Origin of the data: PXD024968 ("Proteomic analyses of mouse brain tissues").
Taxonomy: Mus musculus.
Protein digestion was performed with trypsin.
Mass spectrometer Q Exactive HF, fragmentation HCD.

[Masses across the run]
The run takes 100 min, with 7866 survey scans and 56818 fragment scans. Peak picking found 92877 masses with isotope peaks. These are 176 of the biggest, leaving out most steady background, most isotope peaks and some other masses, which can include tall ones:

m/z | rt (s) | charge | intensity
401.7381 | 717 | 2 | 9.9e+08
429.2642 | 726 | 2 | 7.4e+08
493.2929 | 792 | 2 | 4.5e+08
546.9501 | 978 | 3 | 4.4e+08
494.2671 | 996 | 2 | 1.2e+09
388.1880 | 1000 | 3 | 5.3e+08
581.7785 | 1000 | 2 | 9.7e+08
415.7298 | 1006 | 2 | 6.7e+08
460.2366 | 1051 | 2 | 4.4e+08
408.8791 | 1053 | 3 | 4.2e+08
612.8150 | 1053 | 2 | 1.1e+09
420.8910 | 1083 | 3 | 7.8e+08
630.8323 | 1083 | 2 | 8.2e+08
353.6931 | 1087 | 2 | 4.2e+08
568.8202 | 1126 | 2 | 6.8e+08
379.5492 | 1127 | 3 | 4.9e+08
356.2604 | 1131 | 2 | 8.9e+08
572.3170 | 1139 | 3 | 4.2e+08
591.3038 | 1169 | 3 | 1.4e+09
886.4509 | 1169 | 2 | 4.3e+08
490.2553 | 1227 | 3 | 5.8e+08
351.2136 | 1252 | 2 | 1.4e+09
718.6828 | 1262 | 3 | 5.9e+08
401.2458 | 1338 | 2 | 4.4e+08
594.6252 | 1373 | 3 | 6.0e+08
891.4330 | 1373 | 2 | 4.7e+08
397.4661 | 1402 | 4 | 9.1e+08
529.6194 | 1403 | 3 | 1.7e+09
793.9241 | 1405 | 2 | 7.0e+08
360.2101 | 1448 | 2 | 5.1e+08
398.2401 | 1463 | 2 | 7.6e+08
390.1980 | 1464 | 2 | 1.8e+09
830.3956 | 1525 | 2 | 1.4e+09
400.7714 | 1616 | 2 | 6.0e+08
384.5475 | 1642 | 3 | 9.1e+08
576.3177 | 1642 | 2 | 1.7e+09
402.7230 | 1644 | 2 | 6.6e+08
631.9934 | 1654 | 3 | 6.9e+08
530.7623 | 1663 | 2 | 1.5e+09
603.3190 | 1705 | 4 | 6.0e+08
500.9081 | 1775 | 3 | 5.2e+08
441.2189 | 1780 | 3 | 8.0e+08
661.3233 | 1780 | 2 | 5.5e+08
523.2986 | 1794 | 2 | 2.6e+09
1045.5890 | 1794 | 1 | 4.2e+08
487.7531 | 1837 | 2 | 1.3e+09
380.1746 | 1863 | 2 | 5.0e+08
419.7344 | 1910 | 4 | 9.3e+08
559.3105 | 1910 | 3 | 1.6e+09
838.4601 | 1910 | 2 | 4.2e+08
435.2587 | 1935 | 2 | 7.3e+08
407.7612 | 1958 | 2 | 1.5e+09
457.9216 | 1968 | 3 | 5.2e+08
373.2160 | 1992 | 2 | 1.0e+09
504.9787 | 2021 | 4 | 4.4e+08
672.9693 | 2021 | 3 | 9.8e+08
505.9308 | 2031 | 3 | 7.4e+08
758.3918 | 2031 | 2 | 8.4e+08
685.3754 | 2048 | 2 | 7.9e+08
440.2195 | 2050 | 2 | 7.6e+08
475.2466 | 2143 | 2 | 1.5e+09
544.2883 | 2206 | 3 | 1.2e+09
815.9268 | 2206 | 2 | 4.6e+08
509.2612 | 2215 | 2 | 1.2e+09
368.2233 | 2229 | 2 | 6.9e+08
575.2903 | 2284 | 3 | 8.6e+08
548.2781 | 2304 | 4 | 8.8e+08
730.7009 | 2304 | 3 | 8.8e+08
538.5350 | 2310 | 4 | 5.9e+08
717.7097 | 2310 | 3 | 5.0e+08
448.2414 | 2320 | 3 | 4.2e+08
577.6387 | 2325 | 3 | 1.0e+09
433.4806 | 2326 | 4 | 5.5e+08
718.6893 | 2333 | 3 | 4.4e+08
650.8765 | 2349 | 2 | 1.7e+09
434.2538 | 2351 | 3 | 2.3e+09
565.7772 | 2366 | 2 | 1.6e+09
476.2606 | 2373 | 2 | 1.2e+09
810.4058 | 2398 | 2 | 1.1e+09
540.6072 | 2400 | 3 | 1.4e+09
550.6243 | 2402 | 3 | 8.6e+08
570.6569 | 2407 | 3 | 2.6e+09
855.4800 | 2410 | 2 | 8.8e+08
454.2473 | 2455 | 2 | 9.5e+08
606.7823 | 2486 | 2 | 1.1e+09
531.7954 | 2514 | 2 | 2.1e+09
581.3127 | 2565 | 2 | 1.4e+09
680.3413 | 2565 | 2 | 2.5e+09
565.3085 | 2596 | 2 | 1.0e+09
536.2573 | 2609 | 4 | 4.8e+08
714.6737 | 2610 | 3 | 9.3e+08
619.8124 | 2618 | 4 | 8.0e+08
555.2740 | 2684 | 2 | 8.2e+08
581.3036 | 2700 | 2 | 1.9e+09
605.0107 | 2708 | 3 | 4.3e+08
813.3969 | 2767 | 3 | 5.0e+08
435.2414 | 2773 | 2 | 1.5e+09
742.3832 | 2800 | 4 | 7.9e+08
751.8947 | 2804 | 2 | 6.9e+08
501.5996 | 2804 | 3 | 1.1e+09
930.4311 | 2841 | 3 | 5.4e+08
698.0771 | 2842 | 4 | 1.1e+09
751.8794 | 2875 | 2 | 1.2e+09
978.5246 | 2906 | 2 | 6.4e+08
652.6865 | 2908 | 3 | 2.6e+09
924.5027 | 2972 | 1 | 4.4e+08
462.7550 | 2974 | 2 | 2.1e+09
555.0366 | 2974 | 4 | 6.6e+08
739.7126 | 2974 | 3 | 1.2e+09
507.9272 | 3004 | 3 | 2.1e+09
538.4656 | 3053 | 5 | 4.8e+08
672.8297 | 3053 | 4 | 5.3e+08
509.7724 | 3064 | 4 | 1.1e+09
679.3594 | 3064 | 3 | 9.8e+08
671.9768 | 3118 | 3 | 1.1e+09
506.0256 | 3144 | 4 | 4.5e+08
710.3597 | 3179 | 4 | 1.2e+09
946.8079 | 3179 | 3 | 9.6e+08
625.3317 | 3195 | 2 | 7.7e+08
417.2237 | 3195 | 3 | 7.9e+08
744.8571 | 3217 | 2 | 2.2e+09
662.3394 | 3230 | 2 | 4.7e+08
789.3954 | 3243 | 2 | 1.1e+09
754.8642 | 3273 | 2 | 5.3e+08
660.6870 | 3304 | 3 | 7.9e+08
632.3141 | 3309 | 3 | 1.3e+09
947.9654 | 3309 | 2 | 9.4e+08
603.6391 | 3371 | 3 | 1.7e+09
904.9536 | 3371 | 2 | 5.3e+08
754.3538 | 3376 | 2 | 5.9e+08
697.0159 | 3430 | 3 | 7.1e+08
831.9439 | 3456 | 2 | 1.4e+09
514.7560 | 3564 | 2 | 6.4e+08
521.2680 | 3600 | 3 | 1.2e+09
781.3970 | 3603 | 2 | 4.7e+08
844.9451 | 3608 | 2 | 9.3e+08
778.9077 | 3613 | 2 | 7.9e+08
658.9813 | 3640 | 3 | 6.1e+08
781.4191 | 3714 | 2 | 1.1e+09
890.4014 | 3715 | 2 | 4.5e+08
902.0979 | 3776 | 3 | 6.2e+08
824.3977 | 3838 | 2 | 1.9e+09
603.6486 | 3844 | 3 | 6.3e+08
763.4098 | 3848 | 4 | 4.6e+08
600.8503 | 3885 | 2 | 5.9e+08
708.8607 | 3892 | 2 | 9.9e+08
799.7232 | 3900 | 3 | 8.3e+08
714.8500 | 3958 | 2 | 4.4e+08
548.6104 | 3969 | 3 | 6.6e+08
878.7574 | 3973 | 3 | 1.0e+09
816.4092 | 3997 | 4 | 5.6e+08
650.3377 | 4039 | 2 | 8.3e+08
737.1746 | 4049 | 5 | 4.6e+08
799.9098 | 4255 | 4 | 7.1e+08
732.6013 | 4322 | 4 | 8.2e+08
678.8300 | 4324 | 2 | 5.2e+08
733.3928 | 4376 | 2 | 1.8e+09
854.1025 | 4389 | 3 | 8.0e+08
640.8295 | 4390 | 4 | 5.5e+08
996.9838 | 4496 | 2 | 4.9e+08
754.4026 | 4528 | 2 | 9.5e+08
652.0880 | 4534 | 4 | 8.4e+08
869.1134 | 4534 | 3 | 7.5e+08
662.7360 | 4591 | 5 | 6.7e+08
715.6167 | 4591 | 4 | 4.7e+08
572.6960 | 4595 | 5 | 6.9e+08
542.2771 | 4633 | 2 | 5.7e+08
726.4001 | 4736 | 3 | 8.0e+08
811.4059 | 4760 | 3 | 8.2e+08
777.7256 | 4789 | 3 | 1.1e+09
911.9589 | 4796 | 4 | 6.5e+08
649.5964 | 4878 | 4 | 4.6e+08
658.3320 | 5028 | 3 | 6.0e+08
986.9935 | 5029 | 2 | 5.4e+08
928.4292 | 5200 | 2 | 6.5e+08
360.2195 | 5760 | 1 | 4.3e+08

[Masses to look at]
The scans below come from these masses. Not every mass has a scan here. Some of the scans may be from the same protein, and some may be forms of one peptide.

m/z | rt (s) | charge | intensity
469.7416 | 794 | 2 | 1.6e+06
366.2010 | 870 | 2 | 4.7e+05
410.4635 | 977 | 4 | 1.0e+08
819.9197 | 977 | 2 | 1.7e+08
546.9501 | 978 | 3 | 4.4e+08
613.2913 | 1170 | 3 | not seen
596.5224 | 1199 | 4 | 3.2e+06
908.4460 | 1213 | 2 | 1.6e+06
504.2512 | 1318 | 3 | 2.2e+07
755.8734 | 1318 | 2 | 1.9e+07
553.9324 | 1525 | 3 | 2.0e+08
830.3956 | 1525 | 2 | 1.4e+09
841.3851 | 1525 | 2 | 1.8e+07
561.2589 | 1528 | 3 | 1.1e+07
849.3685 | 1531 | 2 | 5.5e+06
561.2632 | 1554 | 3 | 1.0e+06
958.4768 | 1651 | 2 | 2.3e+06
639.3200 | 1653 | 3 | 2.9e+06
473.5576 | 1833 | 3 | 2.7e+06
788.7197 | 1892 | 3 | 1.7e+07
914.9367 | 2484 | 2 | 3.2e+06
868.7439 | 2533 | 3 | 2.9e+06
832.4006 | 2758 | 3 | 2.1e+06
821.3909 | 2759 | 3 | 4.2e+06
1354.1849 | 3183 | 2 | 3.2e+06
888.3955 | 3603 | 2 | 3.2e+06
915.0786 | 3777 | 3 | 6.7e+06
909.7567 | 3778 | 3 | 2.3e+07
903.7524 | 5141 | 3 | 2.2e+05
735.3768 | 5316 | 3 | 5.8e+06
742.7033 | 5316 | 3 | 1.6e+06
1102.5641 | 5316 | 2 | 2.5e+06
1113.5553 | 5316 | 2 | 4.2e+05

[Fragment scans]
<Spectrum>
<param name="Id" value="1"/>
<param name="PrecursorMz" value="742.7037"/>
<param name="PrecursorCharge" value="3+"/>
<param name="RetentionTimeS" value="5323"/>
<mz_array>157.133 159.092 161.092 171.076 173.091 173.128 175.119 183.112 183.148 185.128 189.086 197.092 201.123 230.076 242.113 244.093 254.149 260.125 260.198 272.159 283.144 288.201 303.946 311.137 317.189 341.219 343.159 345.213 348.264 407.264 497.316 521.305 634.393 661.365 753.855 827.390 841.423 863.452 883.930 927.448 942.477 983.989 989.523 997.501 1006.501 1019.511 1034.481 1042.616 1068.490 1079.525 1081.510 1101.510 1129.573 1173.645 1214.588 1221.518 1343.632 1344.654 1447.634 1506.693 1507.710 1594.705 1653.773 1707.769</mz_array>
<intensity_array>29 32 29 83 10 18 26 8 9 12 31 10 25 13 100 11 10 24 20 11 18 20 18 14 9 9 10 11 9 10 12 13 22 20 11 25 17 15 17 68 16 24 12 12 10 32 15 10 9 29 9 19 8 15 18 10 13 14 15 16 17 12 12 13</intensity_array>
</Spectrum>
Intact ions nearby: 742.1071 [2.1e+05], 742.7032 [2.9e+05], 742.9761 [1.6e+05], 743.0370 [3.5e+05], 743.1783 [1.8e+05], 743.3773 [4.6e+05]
Peptide matches:
1. STAISLFYELSENDLNFIK + a sodium ion in place of a proton (+21.982 Da) (site open) | fairly high
Fragment matches: 157.133 (internal-AI-CO) | 161.092 (a2) | 171.076 (b2-H2O) | 173.091 (internal-TA) | 173.128 (internal-IS-CO) | 183.112 (internal-IS-H2O) | 185.128 (internal-AI) | 189.086 (b2) | 201.123 (internal-IS) | 230.076 (internal-ND) | 242.113 (b3-H2O) | 254.149 (internal-AIS-H2O) | 260.125 (b3) | 260.198 (y2) | 272.159 (internal-AIS) | 283.144 (internal-FY-CO) | 311.137 (internal-FY) | 343.159 (internal-NDL) | 407.264 (y3) | 521.305 (y4) | 634.393 (y5) | 753.855 (y12++) | 827.390 (y13++) | 863.452 (y7) | 883.930 (y14++) | 927.448 (y15++) | 983.989 (y16++) | 1019.511 (y17++) | 1101.510 (y9) | 1214.588 (y10) | 1343.632 (y11) | 1506.693 (y12) | 1653.773 (y13)

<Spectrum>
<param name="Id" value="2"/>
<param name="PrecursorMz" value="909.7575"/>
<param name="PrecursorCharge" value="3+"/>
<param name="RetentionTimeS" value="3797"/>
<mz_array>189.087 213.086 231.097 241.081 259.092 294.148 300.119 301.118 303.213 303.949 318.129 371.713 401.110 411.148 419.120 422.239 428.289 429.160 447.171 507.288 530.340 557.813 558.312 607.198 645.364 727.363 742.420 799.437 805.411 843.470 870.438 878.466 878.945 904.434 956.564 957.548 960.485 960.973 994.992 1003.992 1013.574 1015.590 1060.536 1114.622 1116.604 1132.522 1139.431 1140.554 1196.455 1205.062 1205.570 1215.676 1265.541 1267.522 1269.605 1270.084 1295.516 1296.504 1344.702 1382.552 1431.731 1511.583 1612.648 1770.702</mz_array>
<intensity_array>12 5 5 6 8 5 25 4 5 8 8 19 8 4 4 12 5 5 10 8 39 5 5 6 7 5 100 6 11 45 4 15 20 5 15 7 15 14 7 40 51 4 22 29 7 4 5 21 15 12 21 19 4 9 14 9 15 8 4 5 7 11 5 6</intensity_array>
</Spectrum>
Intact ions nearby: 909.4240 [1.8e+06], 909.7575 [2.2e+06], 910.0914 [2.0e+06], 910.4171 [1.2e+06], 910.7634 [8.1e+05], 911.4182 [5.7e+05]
Peptide matches:
1. WMC[Carbamidomethyl]ELIQGQKQGFQEDAEMNKR at M+1 | low
Fragment matches: 300.119 (b2-H2O) | 303.213 (y2) | 318.129 (b2) | 607.198 (b4) | 994.992 (y17-H2O++) | 1003.992 (y17++) | 1060.536 (y18++) | 1205.062 (y20++) | 1205.570 (y20++ isotope)

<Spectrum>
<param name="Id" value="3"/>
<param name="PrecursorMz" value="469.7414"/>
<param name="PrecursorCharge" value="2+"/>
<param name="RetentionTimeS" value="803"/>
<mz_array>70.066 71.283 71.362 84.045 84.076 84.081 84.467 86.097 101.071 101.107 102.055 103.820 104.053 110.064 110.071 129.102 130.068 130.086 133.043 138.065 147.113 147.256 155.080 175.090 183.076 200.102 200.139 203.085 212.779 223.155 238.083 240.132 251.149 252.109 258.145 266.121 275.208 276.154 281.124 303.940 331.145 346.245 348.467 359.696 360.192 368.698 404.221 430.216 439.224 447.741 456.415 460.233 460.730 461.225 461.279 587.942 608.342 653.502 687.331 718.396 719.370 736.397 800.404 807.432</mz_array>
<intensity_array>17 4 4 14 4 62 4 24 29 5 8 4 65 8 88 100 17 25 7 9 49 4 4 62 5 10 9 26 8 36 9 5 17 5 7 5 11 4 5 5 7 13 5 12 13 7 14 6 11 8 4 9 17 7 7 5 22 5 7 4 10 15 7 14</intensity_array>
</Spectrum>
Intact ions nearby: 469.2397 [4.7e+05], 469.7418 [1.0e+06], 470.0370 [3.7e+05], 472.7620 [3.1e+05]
Peptide matches:
1. MAQFDAKK | high
Fragment matches: 84.045 (Imm-Q-NH3) | 84.081 (Imm-K-NH3) | 101.071 (Imm-Q) | 101.107 (Imm-K) | 104.053 (Imm-M) | 129.102 (y1-H2O) | 130.086 (y1-NH3) | 147.113 (y1) | 175.090 (a2) | 203.085 (b2) | 275.208 (y2) | 331.145 (b3) | 346.245 (y3) | 359.696 (y6-H2O++) | 360.192 (y6-NH3++) | 368.698 (y6++) | 404.221 (y7++) | 460.730 (parent-H2O++) | 461.225 (parent-NH3++) | 461.279 (y4) | 608.342 (y5) | 718.396 (y6-H2O) | 719.370 (y6-NH3) | 736.397 (y6) | 807.432 (y7)

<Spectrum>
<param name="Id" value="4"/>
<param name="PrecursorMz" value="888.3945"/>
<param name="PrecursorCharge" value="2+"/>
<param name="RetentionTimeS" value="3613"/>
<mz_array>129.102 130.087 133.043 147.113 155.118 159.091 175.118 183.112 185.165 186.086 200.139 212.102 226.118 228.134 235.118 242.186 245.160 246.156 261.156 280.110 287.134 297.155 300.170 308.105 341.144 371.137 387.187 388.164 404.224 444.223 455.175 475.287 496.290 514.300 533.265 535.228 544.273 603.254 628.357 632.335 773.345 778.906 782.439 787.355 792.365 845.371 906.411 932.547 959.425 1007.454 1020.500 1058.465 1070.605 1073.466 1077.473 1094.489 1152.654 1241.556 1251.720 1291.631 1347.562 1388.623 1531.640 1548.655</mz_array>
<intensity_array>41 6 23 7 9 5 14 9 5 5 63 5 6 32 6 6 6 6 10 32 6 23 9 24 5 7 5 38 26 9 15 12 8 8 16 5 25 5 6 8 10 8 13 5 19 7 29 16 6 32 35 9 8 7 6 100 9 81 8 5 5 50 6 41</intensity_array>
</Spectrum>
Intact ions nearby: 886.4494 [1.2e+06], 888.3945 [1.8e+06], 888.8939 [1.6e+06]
Peptide matches:
1. NIC[Carbamidomethyl]FFSTNC[Carbamidomethyl]VEGTAR | high
Fragment matches: 133.043 (Imm-C(cam)) | 175.118 (y1) | 200.139 (a2) | 228.134 (b2) | 246.156 (y2) | 280.110 (internal-C[Carbamidomethyl]F-CO) | 308.105 (internal-C[Carbamidomethyl]F) | 371.137 (b3-NH3) | 387.187 (internal-VEGT) | 388.164 (b3) | 404.224 (y4) | 455.175 (internal-C[Carbamidomethyl]FF) | 533.265 (y5) | 535.228 (b4) | 632.335 (y6) | 792.365 (y7) | 906.411 (y8) | 1007.454 (y9) | 1094.489 (y10) | 1241.556 (y11) | 1388.623 (y12) | 1531.640 (y13-NH3) | 1548.655 (y13)

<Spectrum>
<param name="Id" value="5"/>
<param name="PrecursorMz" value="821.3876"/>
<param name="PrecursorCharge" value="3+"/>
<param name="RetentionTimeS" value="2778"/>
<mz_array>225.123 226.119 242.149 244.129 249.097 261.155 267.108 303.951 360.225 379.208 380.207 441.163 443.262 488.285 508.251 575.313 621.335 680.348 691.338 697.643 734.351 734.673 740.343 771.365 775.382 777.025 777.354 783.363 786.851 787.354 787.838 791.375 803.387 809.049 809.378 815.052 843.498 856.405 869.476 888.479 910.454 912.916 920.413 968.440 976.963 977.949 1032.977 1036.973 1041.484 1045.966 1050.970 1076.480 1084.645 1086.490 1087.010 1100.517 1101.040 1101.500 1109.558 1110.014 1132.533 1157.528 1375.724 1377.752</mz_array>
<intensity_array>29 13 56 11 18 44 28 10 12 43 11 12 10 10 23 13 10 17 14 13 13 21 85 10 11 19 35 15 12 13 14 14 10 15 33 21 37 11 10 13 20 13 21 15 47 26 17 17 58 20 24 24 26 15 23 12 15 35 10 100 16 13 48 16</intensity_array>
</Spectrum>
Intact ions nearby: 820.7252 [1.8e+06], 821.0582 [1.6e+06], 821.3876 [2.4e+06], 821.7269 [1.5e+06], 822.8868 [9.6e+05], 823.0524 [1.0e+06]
Peptide matches:
1. IQHELEEAEERADIAESQVNK, carrying an aluminium ion in place of three protons (+23.958 Da) at an undetermined site | low
2. LQHELEEAEERADIAESQVNK and an aluminium ion in place of three protons (+23.958 Da), position not fixed by the fragments | low
Mass alone cannot separate the I and L versions.
Fragment matches (top candidate): 225.123 (b2-NH3) | 242.149 (b2) | 244.129 (y2-NH3) | 261.155 (y2) | 360.225 (y3) | 379.208 (b3) | 488.285 (y4) | 508.251 (b4) | 575.313 (y5) | 621.335 (b5) | 680.348 (y12++) | 787.838 (b13++) | 888.479 (y8) | 977.949 (y17++) | 1101.500 (b19++)

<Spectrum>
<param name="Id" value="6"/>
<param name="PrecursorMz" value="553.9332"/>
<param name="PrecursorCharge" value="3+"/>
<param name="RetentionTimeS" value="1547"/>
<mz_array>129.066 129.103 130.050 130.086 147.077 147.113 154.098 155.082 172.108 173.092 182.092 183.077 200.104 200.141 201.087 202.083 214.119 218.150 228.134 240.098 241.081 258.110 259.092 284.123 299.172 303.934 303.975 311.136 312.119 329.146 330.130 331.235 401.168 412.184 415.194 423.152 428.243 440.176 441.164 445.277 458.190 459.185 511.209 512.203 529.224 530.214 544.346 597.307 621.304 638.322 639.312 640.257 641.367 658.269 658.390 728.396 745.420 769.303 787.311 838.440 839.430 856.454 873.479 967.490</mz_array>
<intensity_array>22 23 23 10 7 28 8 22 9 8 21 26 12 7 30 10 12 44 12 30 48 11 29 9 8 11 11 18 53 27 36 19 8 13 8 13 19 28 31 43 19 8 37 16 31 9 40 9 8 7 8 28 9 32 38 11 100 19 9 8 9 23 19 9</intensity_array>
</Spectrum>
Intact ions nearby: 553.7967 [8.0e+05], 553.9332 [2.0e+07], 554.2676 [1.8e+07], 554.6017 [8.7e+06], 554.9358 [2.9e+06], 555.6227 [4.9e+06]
Peptide matches:
1. QAEEAEEQSNVNLAK | high
Fragment matches: 129.103 (y1-H2O) | 130.086 (y1-NH3) | 147.113 (y1) | 172.108 (a2) | 173.092 (internal-AE-CO) | 182.092 (b2-H2O) | 183.077 (b2-NH3) | 200.104 (b2) | 200.141 (y2-H2O) | 201.087 (internal-AE) | 202.083 (internal-SN) | 214.119 (internal-NV) | 218.150 (y2) | 228.134 (internal-NL) | 240.098 (internal-EQ-H2O) | 241.081 (internal-EE-H2O) | 258.110 (internal-EQ) | 259.092 (internal-EE) | 299.172 (internal-NLA) | 311.136 (b3-H2O) | 312.119 (b3-NH3) | 329.146 (b3) | 330.130 (internal-AEE) | 331.235 (y3) | 401.168 (internal-AEEA) | 415.194 (internal-SNVN) | 440.176 (b4-H2O) | 441.164 (b4-NH3) | 445.277 (y4) | 458.190 (b4) | 459.185 (internal-EQSN) | 512.203 (b5-NH3) | 529.224 (b5) | 544.346 (y5) | 640.257 (b6-H2O) | 641.367 (y6-NH3) | 658.269 (b6) | 658.390 (y6) | 728.396 (y7-NH3) | 745.420 (y7) | 769.303 (b7-H2O) | 787.311 (b7) | 856.454 (y8-NH3) | 873.479 (y8)

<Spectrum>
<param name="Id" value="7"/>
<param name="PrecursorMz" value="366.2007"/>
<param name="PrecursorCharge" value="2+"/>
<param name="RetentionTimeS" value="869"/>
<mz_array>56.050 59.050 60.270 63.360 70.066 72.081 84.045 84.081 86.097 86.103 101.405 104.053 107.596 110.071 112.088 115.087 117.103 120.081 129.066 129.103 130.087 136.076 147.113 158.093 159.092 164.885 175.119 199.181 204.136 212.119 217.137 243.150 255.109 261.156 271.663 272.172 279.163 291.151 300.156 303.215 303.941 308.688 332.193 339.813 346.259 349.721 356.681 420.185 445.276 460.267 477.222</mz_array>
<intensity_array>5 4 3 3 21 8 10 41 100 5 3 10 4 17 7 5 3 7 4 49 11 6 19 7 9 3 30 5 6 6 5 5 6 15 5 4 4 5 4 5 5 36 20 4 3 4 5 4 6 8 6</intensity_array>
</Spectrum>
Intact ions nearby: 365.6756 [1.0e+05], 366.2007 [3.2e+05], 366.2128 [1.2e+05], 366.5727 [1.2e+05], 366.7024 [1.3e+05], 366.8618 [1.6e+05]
Peptide matches: unidentified

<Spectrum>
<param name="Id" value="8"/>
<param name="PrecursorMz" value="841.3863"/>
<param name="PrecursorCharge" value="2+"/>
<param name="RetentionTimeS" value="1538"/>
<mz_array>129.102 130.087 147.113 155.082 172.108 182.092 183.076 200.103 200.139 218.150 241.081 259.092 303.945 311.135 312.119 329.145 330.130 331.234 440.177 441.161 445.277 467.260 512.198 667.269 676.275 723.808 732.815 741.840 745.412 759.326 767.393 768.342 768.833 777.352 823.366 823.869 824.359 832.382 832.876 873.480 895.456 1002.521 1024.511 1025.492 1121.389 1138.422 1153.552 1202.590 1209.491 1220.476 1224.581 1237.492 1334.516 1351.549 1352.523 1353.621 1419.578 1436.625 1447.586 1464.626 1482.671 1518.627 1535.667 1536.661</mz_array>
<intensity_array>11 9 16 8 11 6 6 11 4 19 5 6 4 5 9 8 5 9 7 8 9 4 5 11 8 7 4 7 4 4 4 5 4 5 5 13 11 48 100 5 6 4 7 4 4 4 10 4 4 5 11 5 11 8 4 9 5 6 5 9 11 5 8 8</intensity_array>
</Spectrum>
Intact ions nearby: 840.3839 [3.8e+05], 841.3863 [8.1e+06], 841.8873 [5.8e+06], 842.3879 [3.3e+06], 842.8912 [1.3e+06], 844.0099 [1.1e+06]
Relative to scan 6, this peptide measures about 21.98 Da heavier. The peaks in common include that scan's b2, b3, y1, y2, y3, y4, y7 and y8.
Peptide matches:
1. QAEEAEEQSNVNLAK with a sodium ion in place of a proton (+21.982 Da); the site is not settled | fairly high
Fragment matches: 129.102 (y1-H2O) | 130.087 (y1-NH3) | 147.113 (y1) | 172.108 (a2) | 182.092 (b2-H2O) | 183.076 (b2-NH3) | 200.103 (b2) | 200.139 (y2-H2O) | 218.150 (y2) | 241.081 (internal-EE-H2O) | 259.092 (internal-EE) | 311.135 (b3-H2O) | 312.119 (b3-NH3) | 329.145 (b3) | 330.130 (internal-AEE) | 331.234 (y3) | 440.177 (b4-H2O) | 441.161 (b4-NH3) | 445.277 (y4) | 512.198 (b5-NH3) | 741.840 (y13++) | 745.412 (y7) | 768.342 (y14-H2O++) | 777.352 (y14++) | 832.382 (parent-H2O++) | 832.876 (parent-NH3++) | 873.480 (y8) | 1002.521 (y9) | 1121.389 (b10-NH3) | 1138.422 (b10) | 1153.552 (y10) | 1209.491 (a11) | 1220.476 (b11-NH3) | 1224.581 (y11) | 1237.492 (b11) | 1334.516 (b12-NH3) | 1351.549 (b12) | 1353.621 (y12) | 1436.625 (a13) | 1447.586 (b13-NH3) | 1464.626 (b13) | 1482.671 (y13) | 1518.627 (b14-NH3) | 1535.667 (b14) | 1536.661 (y14-NH3)

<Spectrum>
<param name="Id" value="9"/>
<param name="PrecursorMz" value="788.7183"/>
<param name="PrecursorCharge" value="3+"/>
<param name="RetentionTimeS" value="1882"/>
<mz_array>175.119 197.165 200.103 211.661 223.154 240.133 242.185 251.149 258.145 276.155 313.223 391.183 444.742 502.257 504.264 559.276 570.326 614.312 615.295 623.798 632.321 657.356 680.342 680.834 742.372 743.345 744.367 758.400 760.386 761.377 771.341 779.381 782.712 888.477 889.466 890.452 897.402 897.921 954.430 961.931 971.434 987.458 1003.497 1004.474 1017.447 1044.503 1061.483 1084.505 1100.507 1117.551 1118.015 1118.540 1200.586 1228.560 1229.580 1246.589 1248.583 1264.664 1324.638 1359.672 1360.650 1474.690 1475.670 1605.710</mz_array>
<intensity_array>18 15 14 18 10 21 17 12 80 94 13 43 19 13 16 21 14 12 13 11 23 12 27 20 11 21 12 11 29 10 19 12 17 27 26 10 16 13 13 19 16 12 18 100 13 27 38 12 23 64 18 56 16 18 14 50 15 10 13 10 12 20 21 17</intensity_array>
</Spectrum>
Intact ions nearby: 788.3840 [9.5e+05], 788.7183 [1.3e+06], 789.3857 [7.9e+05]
Peptide matches: unknown

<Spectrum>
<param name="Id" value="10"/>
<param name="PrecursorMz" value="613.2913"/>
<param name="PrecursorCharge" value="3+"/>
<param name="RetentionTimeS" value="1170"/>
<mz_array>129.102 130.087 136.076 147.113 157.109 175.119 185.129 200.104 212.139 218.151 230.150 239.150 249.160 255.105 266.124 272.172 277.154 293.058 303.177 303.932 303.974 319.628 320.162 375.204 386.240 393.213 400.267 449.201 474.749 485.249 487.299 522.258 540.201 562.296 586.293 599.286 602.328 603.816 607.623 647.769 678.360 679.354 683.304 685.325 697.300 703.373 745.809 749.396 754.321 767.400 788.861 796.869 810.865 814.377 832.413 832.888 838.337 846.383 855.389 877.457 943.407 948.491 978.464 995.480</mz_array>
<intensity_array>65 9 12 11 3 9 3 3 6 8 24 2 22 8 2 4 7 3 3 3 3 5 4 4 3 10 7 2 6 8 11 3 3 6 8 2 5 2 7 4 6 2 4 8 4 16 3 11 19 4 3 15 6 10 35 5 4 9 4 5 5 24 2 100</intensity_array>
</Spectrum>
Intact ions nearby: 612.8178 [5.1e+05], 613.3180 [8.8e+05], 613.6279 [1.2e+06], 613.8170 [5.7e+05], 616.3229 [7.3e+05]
Peptide matches: unassigned

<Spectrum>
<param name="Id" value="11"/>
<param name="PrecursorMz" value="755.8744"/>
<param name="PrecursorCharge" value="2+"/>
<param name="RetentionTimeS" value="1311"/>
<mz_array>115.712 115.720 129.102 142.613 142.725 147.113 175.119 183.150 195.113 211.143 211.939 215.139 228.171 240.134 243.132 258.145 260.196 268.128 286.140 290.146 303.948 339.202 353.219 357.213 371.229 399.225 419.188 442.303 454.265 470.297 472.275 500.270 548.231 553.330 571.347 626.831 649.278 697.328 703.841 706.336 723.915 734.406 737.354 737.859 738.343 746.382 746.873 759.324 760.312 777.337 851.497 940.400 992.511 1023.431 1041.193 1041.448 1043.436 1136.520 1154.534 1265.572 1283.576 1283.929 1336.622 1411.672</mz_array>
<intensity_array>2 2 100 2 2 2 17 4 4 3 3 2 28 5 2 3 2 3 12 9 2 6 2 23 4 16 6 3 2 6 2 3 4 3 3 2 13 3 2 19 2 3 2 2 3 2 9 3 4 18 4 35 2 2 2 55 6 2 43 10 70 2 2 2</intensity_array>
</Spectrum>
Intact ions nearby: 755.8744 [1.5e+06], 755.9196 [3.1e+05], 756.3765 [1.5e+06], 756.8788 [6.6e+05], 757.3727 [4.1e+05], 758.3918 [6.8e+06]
Peptide matches:
1. VKELTYQTEEDR | high
Fragment matches: 175.119 (y1) | 211.143 (b2-NH3) | 215.139 (internal-LT) | 228.171 (b2) | 240.134 (internal-KE-H2O) | 243.132 (internal-EL) | 258.145 (internal-KE) | 290.146 (y2) | 339.202 (b3-H2O) | 353.219 (internal-KEL-H2O) | 357.213 (b3) | 371.229 (internal-KEL) | 419.188 (y3) | 442.303 (a4) | 470.297 (b4) | 472.275 (internal-KELT) | 548.231 (y4) | 553.330 (b5-H2O) | 571.347 (b5) | 649.278 (y5) | 697.328 (y11-H2O++) | 706.336 (y11++) | 734.406 (b6) | 746.873 (parent-H2O++) | 759.324 (y6-H2O) | 760.312 (y6-NH3) | 777.337 (y6) | 940.400 (y7) | 1023.431 (y8-H2O) | 1041.448 (y8) | 1136.520 (y9-H2O) | 1154.534 (y9) | 1265.572 (y10-H2O) | 1283.576 (y10) | 1336.622 (b11) | 1411.672 (y11)

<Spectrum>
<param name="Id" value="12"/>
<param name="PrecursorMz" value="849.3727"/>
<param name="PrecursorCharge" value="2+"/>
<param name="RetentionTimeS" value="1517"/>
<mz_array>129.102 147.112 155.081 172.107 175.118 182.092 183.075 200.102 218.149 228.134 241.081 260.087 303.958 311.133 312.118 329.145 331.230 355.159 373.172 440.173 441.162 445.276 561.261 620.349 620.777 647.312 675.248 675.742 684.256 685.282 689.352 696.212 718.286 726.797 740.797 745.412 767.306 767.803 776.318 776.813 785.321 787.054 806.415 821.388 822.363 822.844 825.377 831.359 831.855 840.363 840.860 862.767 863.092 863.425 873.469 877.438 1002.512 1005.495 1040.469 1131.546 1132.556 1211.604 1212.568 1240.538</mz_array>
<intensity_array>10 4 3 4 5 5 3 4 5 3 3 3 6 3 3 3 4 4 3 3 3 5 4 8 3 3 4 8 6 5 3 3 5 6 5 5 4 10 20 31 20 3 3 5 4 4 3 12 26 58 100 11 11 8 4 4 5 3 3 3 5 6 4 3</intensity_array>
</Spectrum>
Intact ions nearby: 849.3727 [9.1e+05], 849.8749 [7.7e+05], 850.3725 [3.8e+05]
Peptide matches: unidentified

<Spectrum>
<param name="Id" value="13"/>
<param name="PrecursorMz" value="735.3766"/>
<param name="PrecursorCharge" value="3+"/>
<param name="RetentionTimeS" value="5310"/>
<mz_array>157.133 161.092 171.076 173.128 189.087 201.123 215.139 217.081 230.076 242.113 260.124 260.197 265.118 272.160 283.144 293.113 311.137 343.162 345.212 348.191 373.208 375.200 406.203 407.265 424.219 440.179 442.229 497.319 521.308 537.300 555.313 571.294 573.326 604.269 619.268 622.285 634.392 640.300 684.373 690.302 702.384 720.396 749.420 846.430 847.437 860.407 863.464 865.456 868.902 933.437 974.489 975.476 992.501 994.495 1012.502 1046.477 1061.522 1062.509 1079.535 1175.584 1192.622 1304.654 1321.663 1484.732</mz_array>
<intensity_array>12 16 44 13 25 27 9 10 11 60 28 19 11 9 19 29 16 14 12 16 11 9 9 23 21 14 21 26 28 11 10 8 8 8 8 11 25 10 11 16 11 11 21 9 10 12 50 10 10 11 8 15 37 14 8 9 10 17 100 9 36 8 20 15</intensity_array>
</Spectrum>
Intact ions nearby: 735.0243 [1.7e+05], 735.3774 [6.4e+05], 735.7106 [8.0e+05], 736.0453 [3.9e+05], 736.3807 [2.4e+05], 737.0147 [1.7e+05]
Relative to scan 1, the neutral mass is about 21.98 Da lighter. The peaks in common include that scan's b2, b3, y2, y3, y4, y5 and y7. Moved by the same mass: that scan's y9 to 1079.535, y10 to 1192.622, y11 to 1321.663, y12 to 1484.732.
Peptide matches:
1. STAISLFYELSENDLNFIK | high
Fragment matches: 161.092 (a2) | 171.076 (b2-H2O) | 173.128 (internal-IS-CO) | 189.087 (b2) | 201.123 (internal-IS) | 217.081 (internal-SE) | 230.076 (internal-ND) | 242.113 (b3-H2O) | 260.124 (b3) | 260.197 (y2) | 265.118 (internal-YE-CO) | 272.160 (internal-AIS) | 283.144 (internal-FY-CO) | 293.113 (internal-YE) | 311.137 (internal-FY) | 343.162 (internal-NDL) | 345.212 (a4) | 348.191 (internal-SLF) | 373.208 (b4) | 375.200 (internal-LNF) | 407.265 (y3) | 440.179 (internal-FYE) | 442.229 (b5-H2O) | 521.308 (y4) | 555.313 (b6-H2O) | 573.326 (b6) | 634.392 (y5) | 702.384 (b7-H2O) | 720.396 (b7) | 749.420 (y6) | 846.430 (y7-NH3) | 863.464 (y7) | 974.489 (y8-H2O) | 975.476 (y8-NH3) | 992.501 (y8) | 994.495 (b9-H2O) | 1012.502 (b9) | 1061.522 (y9-H2O) | 1062.509 (y9-NH3) | 1079.535 (y9) | 1175.584 (y10-NH3) | 1192.622 (y10) | 1321.663 (y11) | 1484.732 (y12)

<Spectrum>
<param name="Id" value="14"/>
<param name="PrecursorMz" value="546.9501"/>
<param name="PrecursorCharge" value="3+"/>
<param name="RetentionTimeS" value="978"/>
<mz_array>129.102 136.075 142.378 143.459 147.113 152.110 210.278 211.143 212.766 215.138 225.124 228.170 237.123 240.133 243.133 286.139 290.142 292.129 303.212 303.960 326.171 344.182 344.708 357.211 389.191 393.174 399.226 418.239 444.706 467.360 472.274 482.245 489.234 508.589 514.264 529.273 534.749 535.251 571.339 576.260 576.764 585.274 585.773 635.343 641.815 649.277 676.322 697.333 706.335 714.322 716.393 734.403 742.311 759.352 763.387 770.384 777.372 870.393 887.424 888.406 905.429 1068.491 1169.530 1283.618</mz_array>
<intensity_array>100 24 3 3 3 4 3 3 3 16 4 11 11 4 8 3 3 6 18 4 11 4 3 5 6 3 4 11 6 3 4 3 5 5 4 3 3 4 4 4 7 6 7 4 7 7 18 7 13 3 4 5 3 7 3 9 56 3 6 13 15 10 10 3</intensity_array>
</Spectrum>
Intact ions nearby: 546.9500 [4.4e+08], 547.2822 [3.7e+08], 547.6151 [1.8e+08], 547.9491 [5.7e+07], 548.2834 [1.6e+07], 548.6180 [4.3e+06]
Relative to scan 11, the neutral mass is about 128.09 Da heavier. The peaks in common include scan 11's b2, b3, b5 and b6. Moved by the same mass: scan 11's y1 to 303.212 (y2 here), y2 to 418.239 (y3 here), y4 to 676.322 (y5 here), y5 to 777.372 (y6 here), y6 to 905.429 (y7 here).
Peptide matches:
1. VKELTYQTEEDRK | high
Fragment matches: 129.102 (y1-H2O) | 136.075 (Imm-Y) | 147.113 (y1) | 152.110 (y2++) | 211.143 (b2-NH3) | 215.138 (internal-LT) | 225.124 (internal-EL-H2O) | 228.170 (b2) | 243.133 (internal-EL) | 292.129 (internal-YQ) | 303.212 (y2) | 326.171 (internal-ELT-H2O) | 344.182 (internal-ELT) | 357.211 (b3) | 389.191 (y6++) | 393.174 (internal-TYQ) | 418.239 (y3) | 444.706 (y7-NH3++) | 472.274 (internal-KELT) | 529.273 (y4-H2O) | 534.749 (y8++) | 535.251 (y8++ isotope) | 571.339 (b5) | 576.260 (y9-H2O++) | 576.764 (y9-NH3++) | 585.274 (y9++) | 585.773 (y9++ isotope) | 641.815 (y10++) | 676.322 (y5) | 697.333 (y11-H2O++) | 706.335 (y11++) | 716.393 (b6-H2O) | 734.403 (b6) | 759.352 (y6-H2O) | 770.384 (y12++) | 777.372 (y6) | 887.424 (y7-H2O) | 888.406 (y7-NH3) | 905.429 (y7) | 1068.491 (y8) | 1169.530 (y9)

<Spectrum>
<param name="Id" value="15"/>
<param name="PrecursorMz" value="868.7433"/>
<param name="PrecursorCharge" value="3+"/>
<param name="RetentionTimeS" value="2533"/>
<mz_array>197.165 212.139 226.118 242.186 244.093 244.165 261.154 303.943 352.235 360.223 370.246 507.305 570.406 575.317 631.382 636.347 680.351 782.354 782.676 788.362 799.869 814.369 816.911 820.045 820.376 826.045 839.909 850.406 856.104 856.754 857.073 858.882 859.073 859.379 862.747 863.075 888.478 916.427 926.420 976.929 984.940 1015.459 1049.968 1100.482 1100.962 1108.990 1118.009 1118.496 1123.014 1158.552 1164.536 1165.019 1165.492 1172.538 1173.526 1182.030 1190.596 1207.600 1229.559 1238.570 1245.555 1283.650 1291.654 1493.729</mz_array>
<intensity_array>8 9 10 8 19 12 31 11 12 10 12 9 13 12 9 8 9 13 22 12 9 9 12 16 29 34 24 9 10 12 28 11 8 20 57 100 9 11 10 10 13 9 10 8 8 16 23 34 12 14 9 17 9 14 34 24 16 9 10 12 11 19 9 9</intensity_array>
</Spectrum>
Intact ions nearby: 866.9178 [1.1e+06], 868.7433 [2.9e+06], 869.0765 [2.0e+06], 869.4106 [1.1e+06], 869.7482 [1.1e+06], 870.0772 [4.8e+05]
Peptide matches:
1. KIQHELEEAEERADIAESQVNK, carrying a calcium ion in place of two protons (+37.947 Da) at an undetermined site | low
2. KLQHELEEAEERADIAESQVNK + a calcium ion in place of two protons (+37.947 Da) (site open) | low
Mass alone cannot separate the I and L versions.
Fragment matches (top candidate): 242.186 (b2) | 261.154 (y2) | 352.235 (b3-H2O) | 360.223 (y3) | 370.246 (b3) | 507.305 (b4) | 575.317 (y5) | 636.347 (b5) | 680.351 (y12++) | 826.045 (y21+++) | 858.882 (b14++) | 859.379 (b14++ isotope) | 862.747 (parent-H2O+++) | 863.075 (parent-NH3+++) | 888.478 (y8) | 916.427 (b7) | 984.940 (y17++) | 1015.459 (b17++) | 1049.968 (b18-H2O++) | 1108.990 (y19-H2O++) | 1118.009 (y19++) | 1123.014 (b19++) | 1172.538 (b20++) | 1173.526 (y20-NH3++) | 1182.030 (y20++) | 1229.559 (b21++) | 1238.570 (y21++) | 1245.555 (b10)

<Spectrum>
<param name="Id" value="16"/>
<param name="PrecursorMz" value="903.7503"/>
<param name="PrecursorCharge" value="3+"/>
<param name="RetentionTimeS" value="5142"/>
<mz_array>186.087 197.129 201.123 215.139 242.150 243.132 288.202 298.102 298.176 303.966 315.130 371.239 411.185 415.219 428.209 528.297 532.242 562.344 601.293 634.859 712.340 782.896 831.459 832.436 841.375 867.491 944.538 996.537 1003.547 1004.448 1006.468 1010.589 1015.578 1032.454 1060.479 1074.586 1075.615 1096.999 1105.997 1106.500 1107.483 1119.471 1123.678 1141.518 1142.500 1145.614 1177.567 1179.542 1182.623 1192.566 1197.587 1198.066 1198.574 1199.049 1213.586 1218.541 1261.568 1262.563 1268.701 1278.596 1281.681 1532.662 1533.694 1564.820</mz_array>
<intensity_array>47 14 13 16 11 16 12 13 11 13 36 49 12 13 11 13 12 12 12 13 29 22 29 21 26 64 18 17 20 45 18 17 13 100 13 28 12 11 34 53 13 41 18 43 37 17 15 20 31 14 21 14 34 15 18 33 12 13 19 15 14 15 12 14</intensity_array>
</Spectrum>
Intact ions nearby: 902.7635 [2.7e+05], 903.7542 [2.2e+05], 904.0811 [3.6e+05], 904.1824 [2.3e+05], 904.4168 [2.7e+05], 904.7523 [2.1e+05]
Peptide matches:
1. GQELAFPLSPDWQVDYESYTWR, carrying a sodium ion in place of a proton (+21.982 Da) at an undetermined site | fairly high
Fragment matches: 186.087 (b2) | 298.102 (b3-NH3) | 298.176 (internal-PLS) | 315.130 (b3) | 411.185 (b4-NH3) | 428.209 (b4) | 712.340 (y5) | 841.375 (y6) | 1004.448 (y7) | 1032.454 (y16++) | 1096.999 (y17-H2O++) | 1105.997 (y17++) | 1106.500 (y17++ isotope) | 1119.471 (y8) | 1141.518 (y18++) | 1177.567 (b11) | 1198.066 (y19++) | 1198.574 (y19++ isotope) | 1218.541 (y9) | 1262.563 (y20++) | 1532.662 (y11)

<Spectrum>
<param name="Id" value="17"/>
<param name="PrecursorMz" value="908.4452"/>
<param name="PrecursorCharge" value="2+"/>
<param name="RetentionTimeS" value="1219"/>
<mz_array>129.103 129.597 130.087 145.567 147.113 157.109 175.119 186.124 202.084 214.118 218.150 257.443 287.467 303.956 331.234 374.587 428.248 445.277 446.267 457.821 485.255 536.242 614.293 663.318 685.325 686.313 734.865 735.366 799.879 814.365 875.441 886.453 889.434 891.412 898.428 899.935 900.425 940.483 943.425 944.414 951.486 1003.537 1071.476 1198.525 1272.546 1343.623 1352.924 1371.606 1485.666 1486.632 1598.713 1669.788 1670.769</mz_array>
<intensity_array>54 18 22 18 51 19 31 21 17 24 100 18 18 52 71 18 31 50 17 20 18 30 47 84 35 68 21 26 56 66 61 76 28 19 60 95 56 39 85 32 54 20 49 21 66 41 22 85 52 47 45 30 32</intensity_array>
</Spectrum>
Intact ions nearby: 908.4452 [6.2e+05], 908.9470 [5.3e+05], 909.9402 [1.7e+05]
Compared with scan 6, this peptide measures about 156.10 Da heavier. The peaks in common include scan 6's y1, y2, y3 and y4. Moved by the same mass: that scan's b3 to 485.255 (b4 here), b4 to 614.293 (b5 here), b5 to 685.325 (b6 here), b6 to 814.365 (b7 here), b7 to 943.425 (b8 here).
Peptide matches:
1. RQAEEAEEQSNVNLAK | high
Fragment matches: 129.103 (y1-H2O) | 130.087 (y1-NH3) | 147.113 (y1) | 186.124 (internal-NV-CO) | 202.084 (internal-SN) | 214.118 (internal-NV) | 218.150 (y2) | 331.234 (y3) | 428.248 (y4-NH3) | 445.277 (y4) | 485.255 (b4) | 536.242 (b9++) | 614.293 (b5) | 685.325 (b6) | 686.313 (b12++) | 799.879 (b14++) | 814.365 (b7) | 899.935 (parent-NH3++) | 943.425 (b8) | 1071.476 (b9) | 1272.546 (b11) | 1343.623 (a12) | 1371.606 (b12) | 1485.666 (b13) | 1598.713 (b14) | 1669.788 (b15)

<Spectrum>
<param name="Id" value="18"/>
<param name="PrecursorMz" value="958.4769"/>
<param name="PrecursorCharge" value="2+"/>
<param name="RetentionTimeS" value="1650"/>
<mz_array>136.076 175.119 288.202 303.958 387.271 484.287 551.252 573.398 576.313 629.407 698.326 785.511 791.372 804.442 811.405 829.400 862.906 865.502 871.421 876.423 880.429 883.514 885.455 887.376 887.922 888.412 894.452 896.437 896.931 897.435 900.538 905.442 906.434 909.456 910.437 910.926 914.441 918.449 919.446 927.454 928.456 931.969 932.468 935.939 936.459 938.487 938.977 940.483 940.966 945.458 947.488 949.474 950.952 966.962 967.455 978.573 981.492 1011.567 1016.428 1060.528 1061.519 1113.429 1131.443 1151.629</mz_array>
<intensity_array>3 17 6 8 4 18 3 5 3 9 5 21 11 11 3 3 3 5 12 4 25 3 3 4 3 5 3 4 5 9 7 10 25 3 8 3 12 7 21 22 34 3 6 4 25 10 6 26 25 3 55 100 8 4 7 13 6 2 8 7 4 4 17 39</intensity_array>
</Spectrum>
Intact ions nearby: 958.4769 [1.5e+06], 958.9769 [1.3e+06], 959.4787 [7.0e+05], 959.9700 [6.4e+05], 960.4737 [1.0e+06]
Peptide matches:
1. ELTYQTEEDRKNVLR plus a sodium ion in place of a proton (+21.982 Da), site not determined | fairly high
Fragment matches: 136.076 (Imm-Y) | 175.119 (y1) | 288.202 (y2) | 387.271 (y3) | 484.287 (y4-NH3) | 629.407 (y5) | 785.511 (y6) | 862.906 (b14-NH3++) | 871.421 (b14++) | 883.514 (y7-NH3) | 887.376 (b7) | 900.538 (y7) | 949.474 (parent-H2O++) | 1011.567 (y8-H2O) | 1113.429 (b9-H2O) | 1131.443 (b9)

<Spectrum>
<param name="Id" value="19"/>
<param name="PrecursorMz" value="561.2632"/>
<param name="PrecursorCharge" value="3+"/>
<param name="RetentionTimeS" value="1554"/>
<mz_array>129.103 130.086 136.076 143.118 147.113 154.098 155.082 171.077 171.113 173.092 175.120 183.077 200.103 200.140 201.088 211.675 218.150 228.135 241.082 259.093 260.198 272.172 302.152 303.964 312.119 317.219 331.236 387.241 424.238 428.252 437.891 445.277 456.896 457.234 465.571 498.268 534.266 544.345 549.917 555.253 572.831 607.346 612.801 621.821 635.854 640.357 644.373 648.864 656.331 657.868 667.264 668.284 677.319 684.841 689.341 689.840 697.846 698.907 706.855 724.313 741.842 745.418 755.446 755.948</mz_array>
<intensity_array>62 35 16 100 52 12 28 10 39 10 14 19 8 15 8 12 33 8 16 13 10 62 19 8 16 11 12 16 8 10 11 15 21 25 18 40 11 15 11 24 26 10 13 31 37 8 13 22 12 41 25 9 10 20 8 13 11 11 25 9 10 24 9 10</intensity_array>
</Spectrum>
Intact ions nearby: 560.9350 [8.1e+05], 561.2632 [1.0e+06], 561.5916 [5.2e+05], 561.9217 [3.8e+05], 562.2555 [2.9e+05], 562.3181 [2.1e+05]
Same neutral mass as scan 8, at another charge and at about the same time. Shared peaks include that scan's b2, y1, y2, y3, y4, y7 and y13++.
Peptide matches:
1. QAEEAEEQSNVNLAK, carrying a sodium ion in place of a proton (+21.982 Da) at an undetermined site | fairly high
Fragment matches: 129.103 (y1-H2O) | 130.086 (y1-NH3) | 147.113 (y1) | 183.077 (b2-NH3) | 200.103 (b2) | 200.140 (y2-H2O) | 218.150 (y2) | 312.119 (b3-NH3) | 331.236 (y3) | 428.252 (y4-NH3) | 445.277 (y4) | 544.345 (y5) | 555.253 (parent-H2O+++) | 612.801 (y11++) | 677.319 (y12++) | 741.842 (y13++) | 745.418 (y7)

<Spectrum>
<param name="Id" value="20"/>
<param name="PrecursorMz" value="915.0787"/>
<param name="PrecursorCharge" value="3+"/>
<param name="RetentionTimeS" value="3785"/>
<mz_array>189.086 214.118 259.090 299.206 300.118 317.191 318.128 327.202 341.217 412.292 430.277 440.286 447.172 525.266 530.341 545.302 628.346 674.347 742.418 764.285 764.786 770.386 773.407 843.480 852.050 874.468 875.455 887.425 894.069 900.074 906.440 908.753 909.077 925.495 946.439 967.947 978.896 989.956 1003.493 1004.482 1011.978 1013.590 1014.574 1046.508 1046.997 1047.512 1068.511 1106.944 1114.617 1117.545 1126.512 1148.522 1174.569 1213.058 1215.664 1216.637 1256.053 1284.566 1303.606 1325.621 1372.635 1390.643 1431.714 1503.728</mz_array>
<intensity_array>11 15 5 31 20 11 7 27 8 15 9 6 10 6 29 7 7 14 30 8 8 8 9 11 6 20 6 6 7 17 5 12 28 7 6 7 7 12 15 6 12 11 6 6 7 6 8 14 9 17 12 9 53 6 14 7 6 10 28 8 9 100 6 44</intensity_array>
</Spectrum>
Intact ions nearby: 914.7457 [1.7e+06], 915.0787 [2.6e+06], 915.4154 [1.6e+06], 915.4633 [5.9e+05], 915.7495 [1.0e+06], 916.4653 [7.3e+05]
Peptide matches:
1. SSSTESFGLFSC[Carbamidomethyl]VVNGEEREQTHR | very low
2. WMC[Carbamidomethyl]ELIQGQKQGFQEDAEM[Oxidation]NKR at M+1 | very low
More than one sequence is compatible with the scan.
Fragment matches (top candidate): 909.077 (parent-H2O+++) | 1117.545 (y19-H2O++) | 1126.512 (y19++)

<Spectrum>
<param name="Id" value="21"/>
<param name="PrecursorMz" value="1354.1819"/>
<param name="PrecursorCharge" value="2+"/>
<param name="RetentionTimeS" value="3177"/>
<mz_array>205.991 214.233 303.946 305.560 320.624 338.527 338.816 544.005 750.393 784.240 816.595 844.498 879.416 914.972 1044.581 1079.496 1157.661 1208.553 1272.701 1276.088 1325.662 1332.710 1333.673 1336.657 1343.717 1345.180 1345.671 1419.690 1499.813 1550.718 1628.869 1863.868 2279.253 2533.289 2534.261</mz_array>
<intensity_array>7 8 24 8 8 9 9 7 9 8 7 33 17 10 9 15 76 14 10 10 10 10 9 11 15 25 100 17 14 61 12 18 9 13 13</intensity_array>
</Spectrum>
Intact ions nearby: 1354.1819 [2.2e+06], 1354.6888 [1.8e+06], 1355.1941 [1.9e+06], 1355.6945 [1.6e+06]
Peptide matches:
1. IQHELEEAEERADIAESQVNKLR | low
2. LQHELEEAEERADIAESQVNKLR | low
Mass alone cannot separate the I and L versions.
Fragment matches (top candidate): 750.393 (b6) | 844.498 (y7) | 879.416 (b7) | 914.972 (y16++) | 1044.581 (y9) | 1079.496 (b9) | 1157.661 (y10) | 1208.553 (b10) | 1272.701 (y11) | 1343.717 (y12) | 1345.180 (parent-H2O++) | 1345.671 (parent-NH3++) | 1499.813 (y13) | 1550.718 (b13) | 1628.869 (y14) | 1863.868 (b16) | 2533.289 (b22)

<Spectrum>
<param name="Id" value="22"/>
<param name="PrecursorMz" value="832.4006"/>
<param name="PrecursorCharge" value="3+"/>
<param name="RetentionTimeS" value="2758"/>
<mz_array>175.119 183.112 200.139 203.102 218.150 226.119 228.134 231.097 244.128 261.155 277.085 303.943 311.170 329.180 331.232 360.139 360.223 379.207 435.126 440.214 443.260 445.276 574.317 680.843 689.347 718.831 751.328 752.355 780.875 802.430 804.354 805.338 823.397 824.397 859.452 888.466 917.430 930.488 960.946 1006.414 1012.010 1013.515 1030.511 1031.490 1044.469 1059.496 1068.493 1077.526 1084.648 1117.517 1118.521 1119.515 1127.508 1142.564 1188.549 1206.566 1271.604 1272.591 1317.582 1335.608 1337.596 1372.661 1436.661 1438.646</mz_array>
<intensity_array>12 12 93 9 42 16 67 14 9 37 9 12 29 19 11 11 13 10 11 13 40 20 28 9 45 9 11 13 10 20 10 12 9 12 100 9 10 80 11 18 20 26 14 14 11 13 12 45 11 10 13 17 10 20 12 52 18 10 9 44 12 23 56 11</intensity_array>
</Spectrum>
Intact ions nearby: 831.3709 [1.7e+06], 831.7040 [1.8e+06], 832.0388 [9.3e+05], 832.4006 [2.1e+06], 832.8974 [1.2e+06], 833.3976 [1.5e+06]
Peptide matches: none found

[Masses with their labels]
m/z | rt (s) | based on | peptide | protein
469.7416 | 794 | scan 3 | MAQFDAKK | Eef1g
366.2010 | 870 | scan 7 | not assigned | -
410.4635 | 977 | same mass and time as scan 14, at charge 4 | VKELTYQTEEDRK | Myh4 (or a close relative)
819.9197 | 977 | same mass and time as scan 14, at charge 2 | VKELTYQTEEDRK | Myh4 (or a close relative)
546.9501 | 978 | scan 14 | VKELTYQTEEDRK | Myh4 (or a close relative)
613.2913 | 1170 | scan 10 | not assigned | -
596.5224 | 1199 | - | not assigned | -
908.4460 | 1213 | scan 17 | RQAEEAEEQSNVNLAK | Myh4 (or a close relative)
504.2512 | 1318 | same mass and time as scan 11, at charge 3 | VKELTYQTEEDR | Myh4 (or a close relative)
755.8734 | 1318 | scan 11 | VKELTYQTEEDR | Myh4 (or a close relative)
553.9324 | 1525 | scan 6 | QAEEAEEQSNVNLAK | Myh4 (or a close relative)
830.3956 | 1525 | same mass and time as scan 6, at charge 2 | QAEEAEEQSNVNLAK | Myh4 (or a close relative)
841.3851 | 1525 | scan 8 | QAEEAEEQSNVNLAK and a sodium ion in place of a proton (+21.982 Da), position not fixed by the fragments | Myh4 (or a close relative)
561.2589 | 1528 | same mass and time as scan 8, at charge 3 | QAEEAEEQSNVNLAK with a sodium ion in place of a proton (+21.982 Da) (unlocalised) | Myh4 (or a close relative)
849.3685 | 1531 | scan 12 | not assigned | -
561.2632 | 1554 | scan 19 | QAEEAEEQSNVNLAK with a sodium ion in place of a proton (+21.982 Da) (unlocalised) | Myh4 (or a close relative)
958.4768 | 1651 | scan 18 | ELTYQTEEDRKNVLR with a sodium ion in place of a proton (+21.982 Da) (unlocalised) | Myh4 (or a close relative)
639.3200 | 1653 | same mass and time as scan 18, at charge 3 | ELTYQTEEDRKNVLR + a sodium ion in place of a proton (+21.982 Da) (site open) | Myh4 (or a close relative)
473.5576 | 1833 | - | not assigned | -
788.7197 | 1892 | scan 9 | not assigned | -
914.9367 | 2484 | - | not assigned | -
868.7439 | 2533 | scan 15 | KIQHELEEAEERADIAESQVNK + a calcium ion in place of two protons (+37.947 Da) (site open) (I or L uncertain) | Myh4 (or a close relative)
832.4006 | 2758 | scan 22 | not assigned | -
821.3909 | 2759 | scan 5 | IQHELEEAEERADIAESQVNK with an aluminium ion in place of three protons (+23.958 Da) (unlocalised) (I or L uncertain) | Myh4 (or a close relative)
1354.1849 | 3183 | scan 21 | IQHELEEAEERADIAESQVNKLR (I or L uncertain) | Myh4 (or a close relative)
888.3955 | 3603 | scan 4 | NIC[Carbamidomethyl]FFSTNC[Carbamidomethyl]VEGTAR | Atp1a2
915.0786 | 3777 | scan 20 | SSSTESFGLFSC[Carbamidomethyl]VVNGEEREQTHR (only a guess) | -
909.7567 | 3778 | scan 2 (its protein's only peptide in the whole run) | WMC[Carbamidomethyl]ELIQGQKQGFQEDAEMNKR at M+1 (only a guess) | Trpc6, if the peptide is right (rests on one peptide)
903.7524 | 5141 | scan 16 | GQELAFPLSPDWQVDYESYTWR plus a sodium ion in place of a proton (+21.982 Da), site not determined | Eef1g
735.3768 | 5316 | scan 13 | STAISLFYELSENDLNFIK | Eef2
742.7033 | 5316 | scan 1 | STAISLFYELSENDLNFIK with a sodium ion in place of a proton (+21.982 Da); the site is not settled | Eef2
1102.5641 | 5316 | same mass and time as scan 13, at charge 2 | STAISLFYELSENDLNFIK | Eef2
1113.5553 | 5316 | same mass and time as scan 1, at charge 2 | STAISLFYELSENDLNFIK plus a sodium ion in place of a proton (+21.982 Da), site not determined | Eef2

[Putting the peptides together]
- Scans 3 and 16: 2 peptides of Elongation factor 1-gamma (Eef1g, Q9D8N0). These scans cover residues 213-220 and 379-400 of its 437 residues.
- Scans 5, 6, 8, 11, 14, 15, 17, 18, 19 and 21: 8 peptides of Myosin-4 (Myh4, Q5SX39). These scans cover residues 1851-1867, 1884-1899 and 1902-1925 of its 1939 residues. Each could also come from a close relative.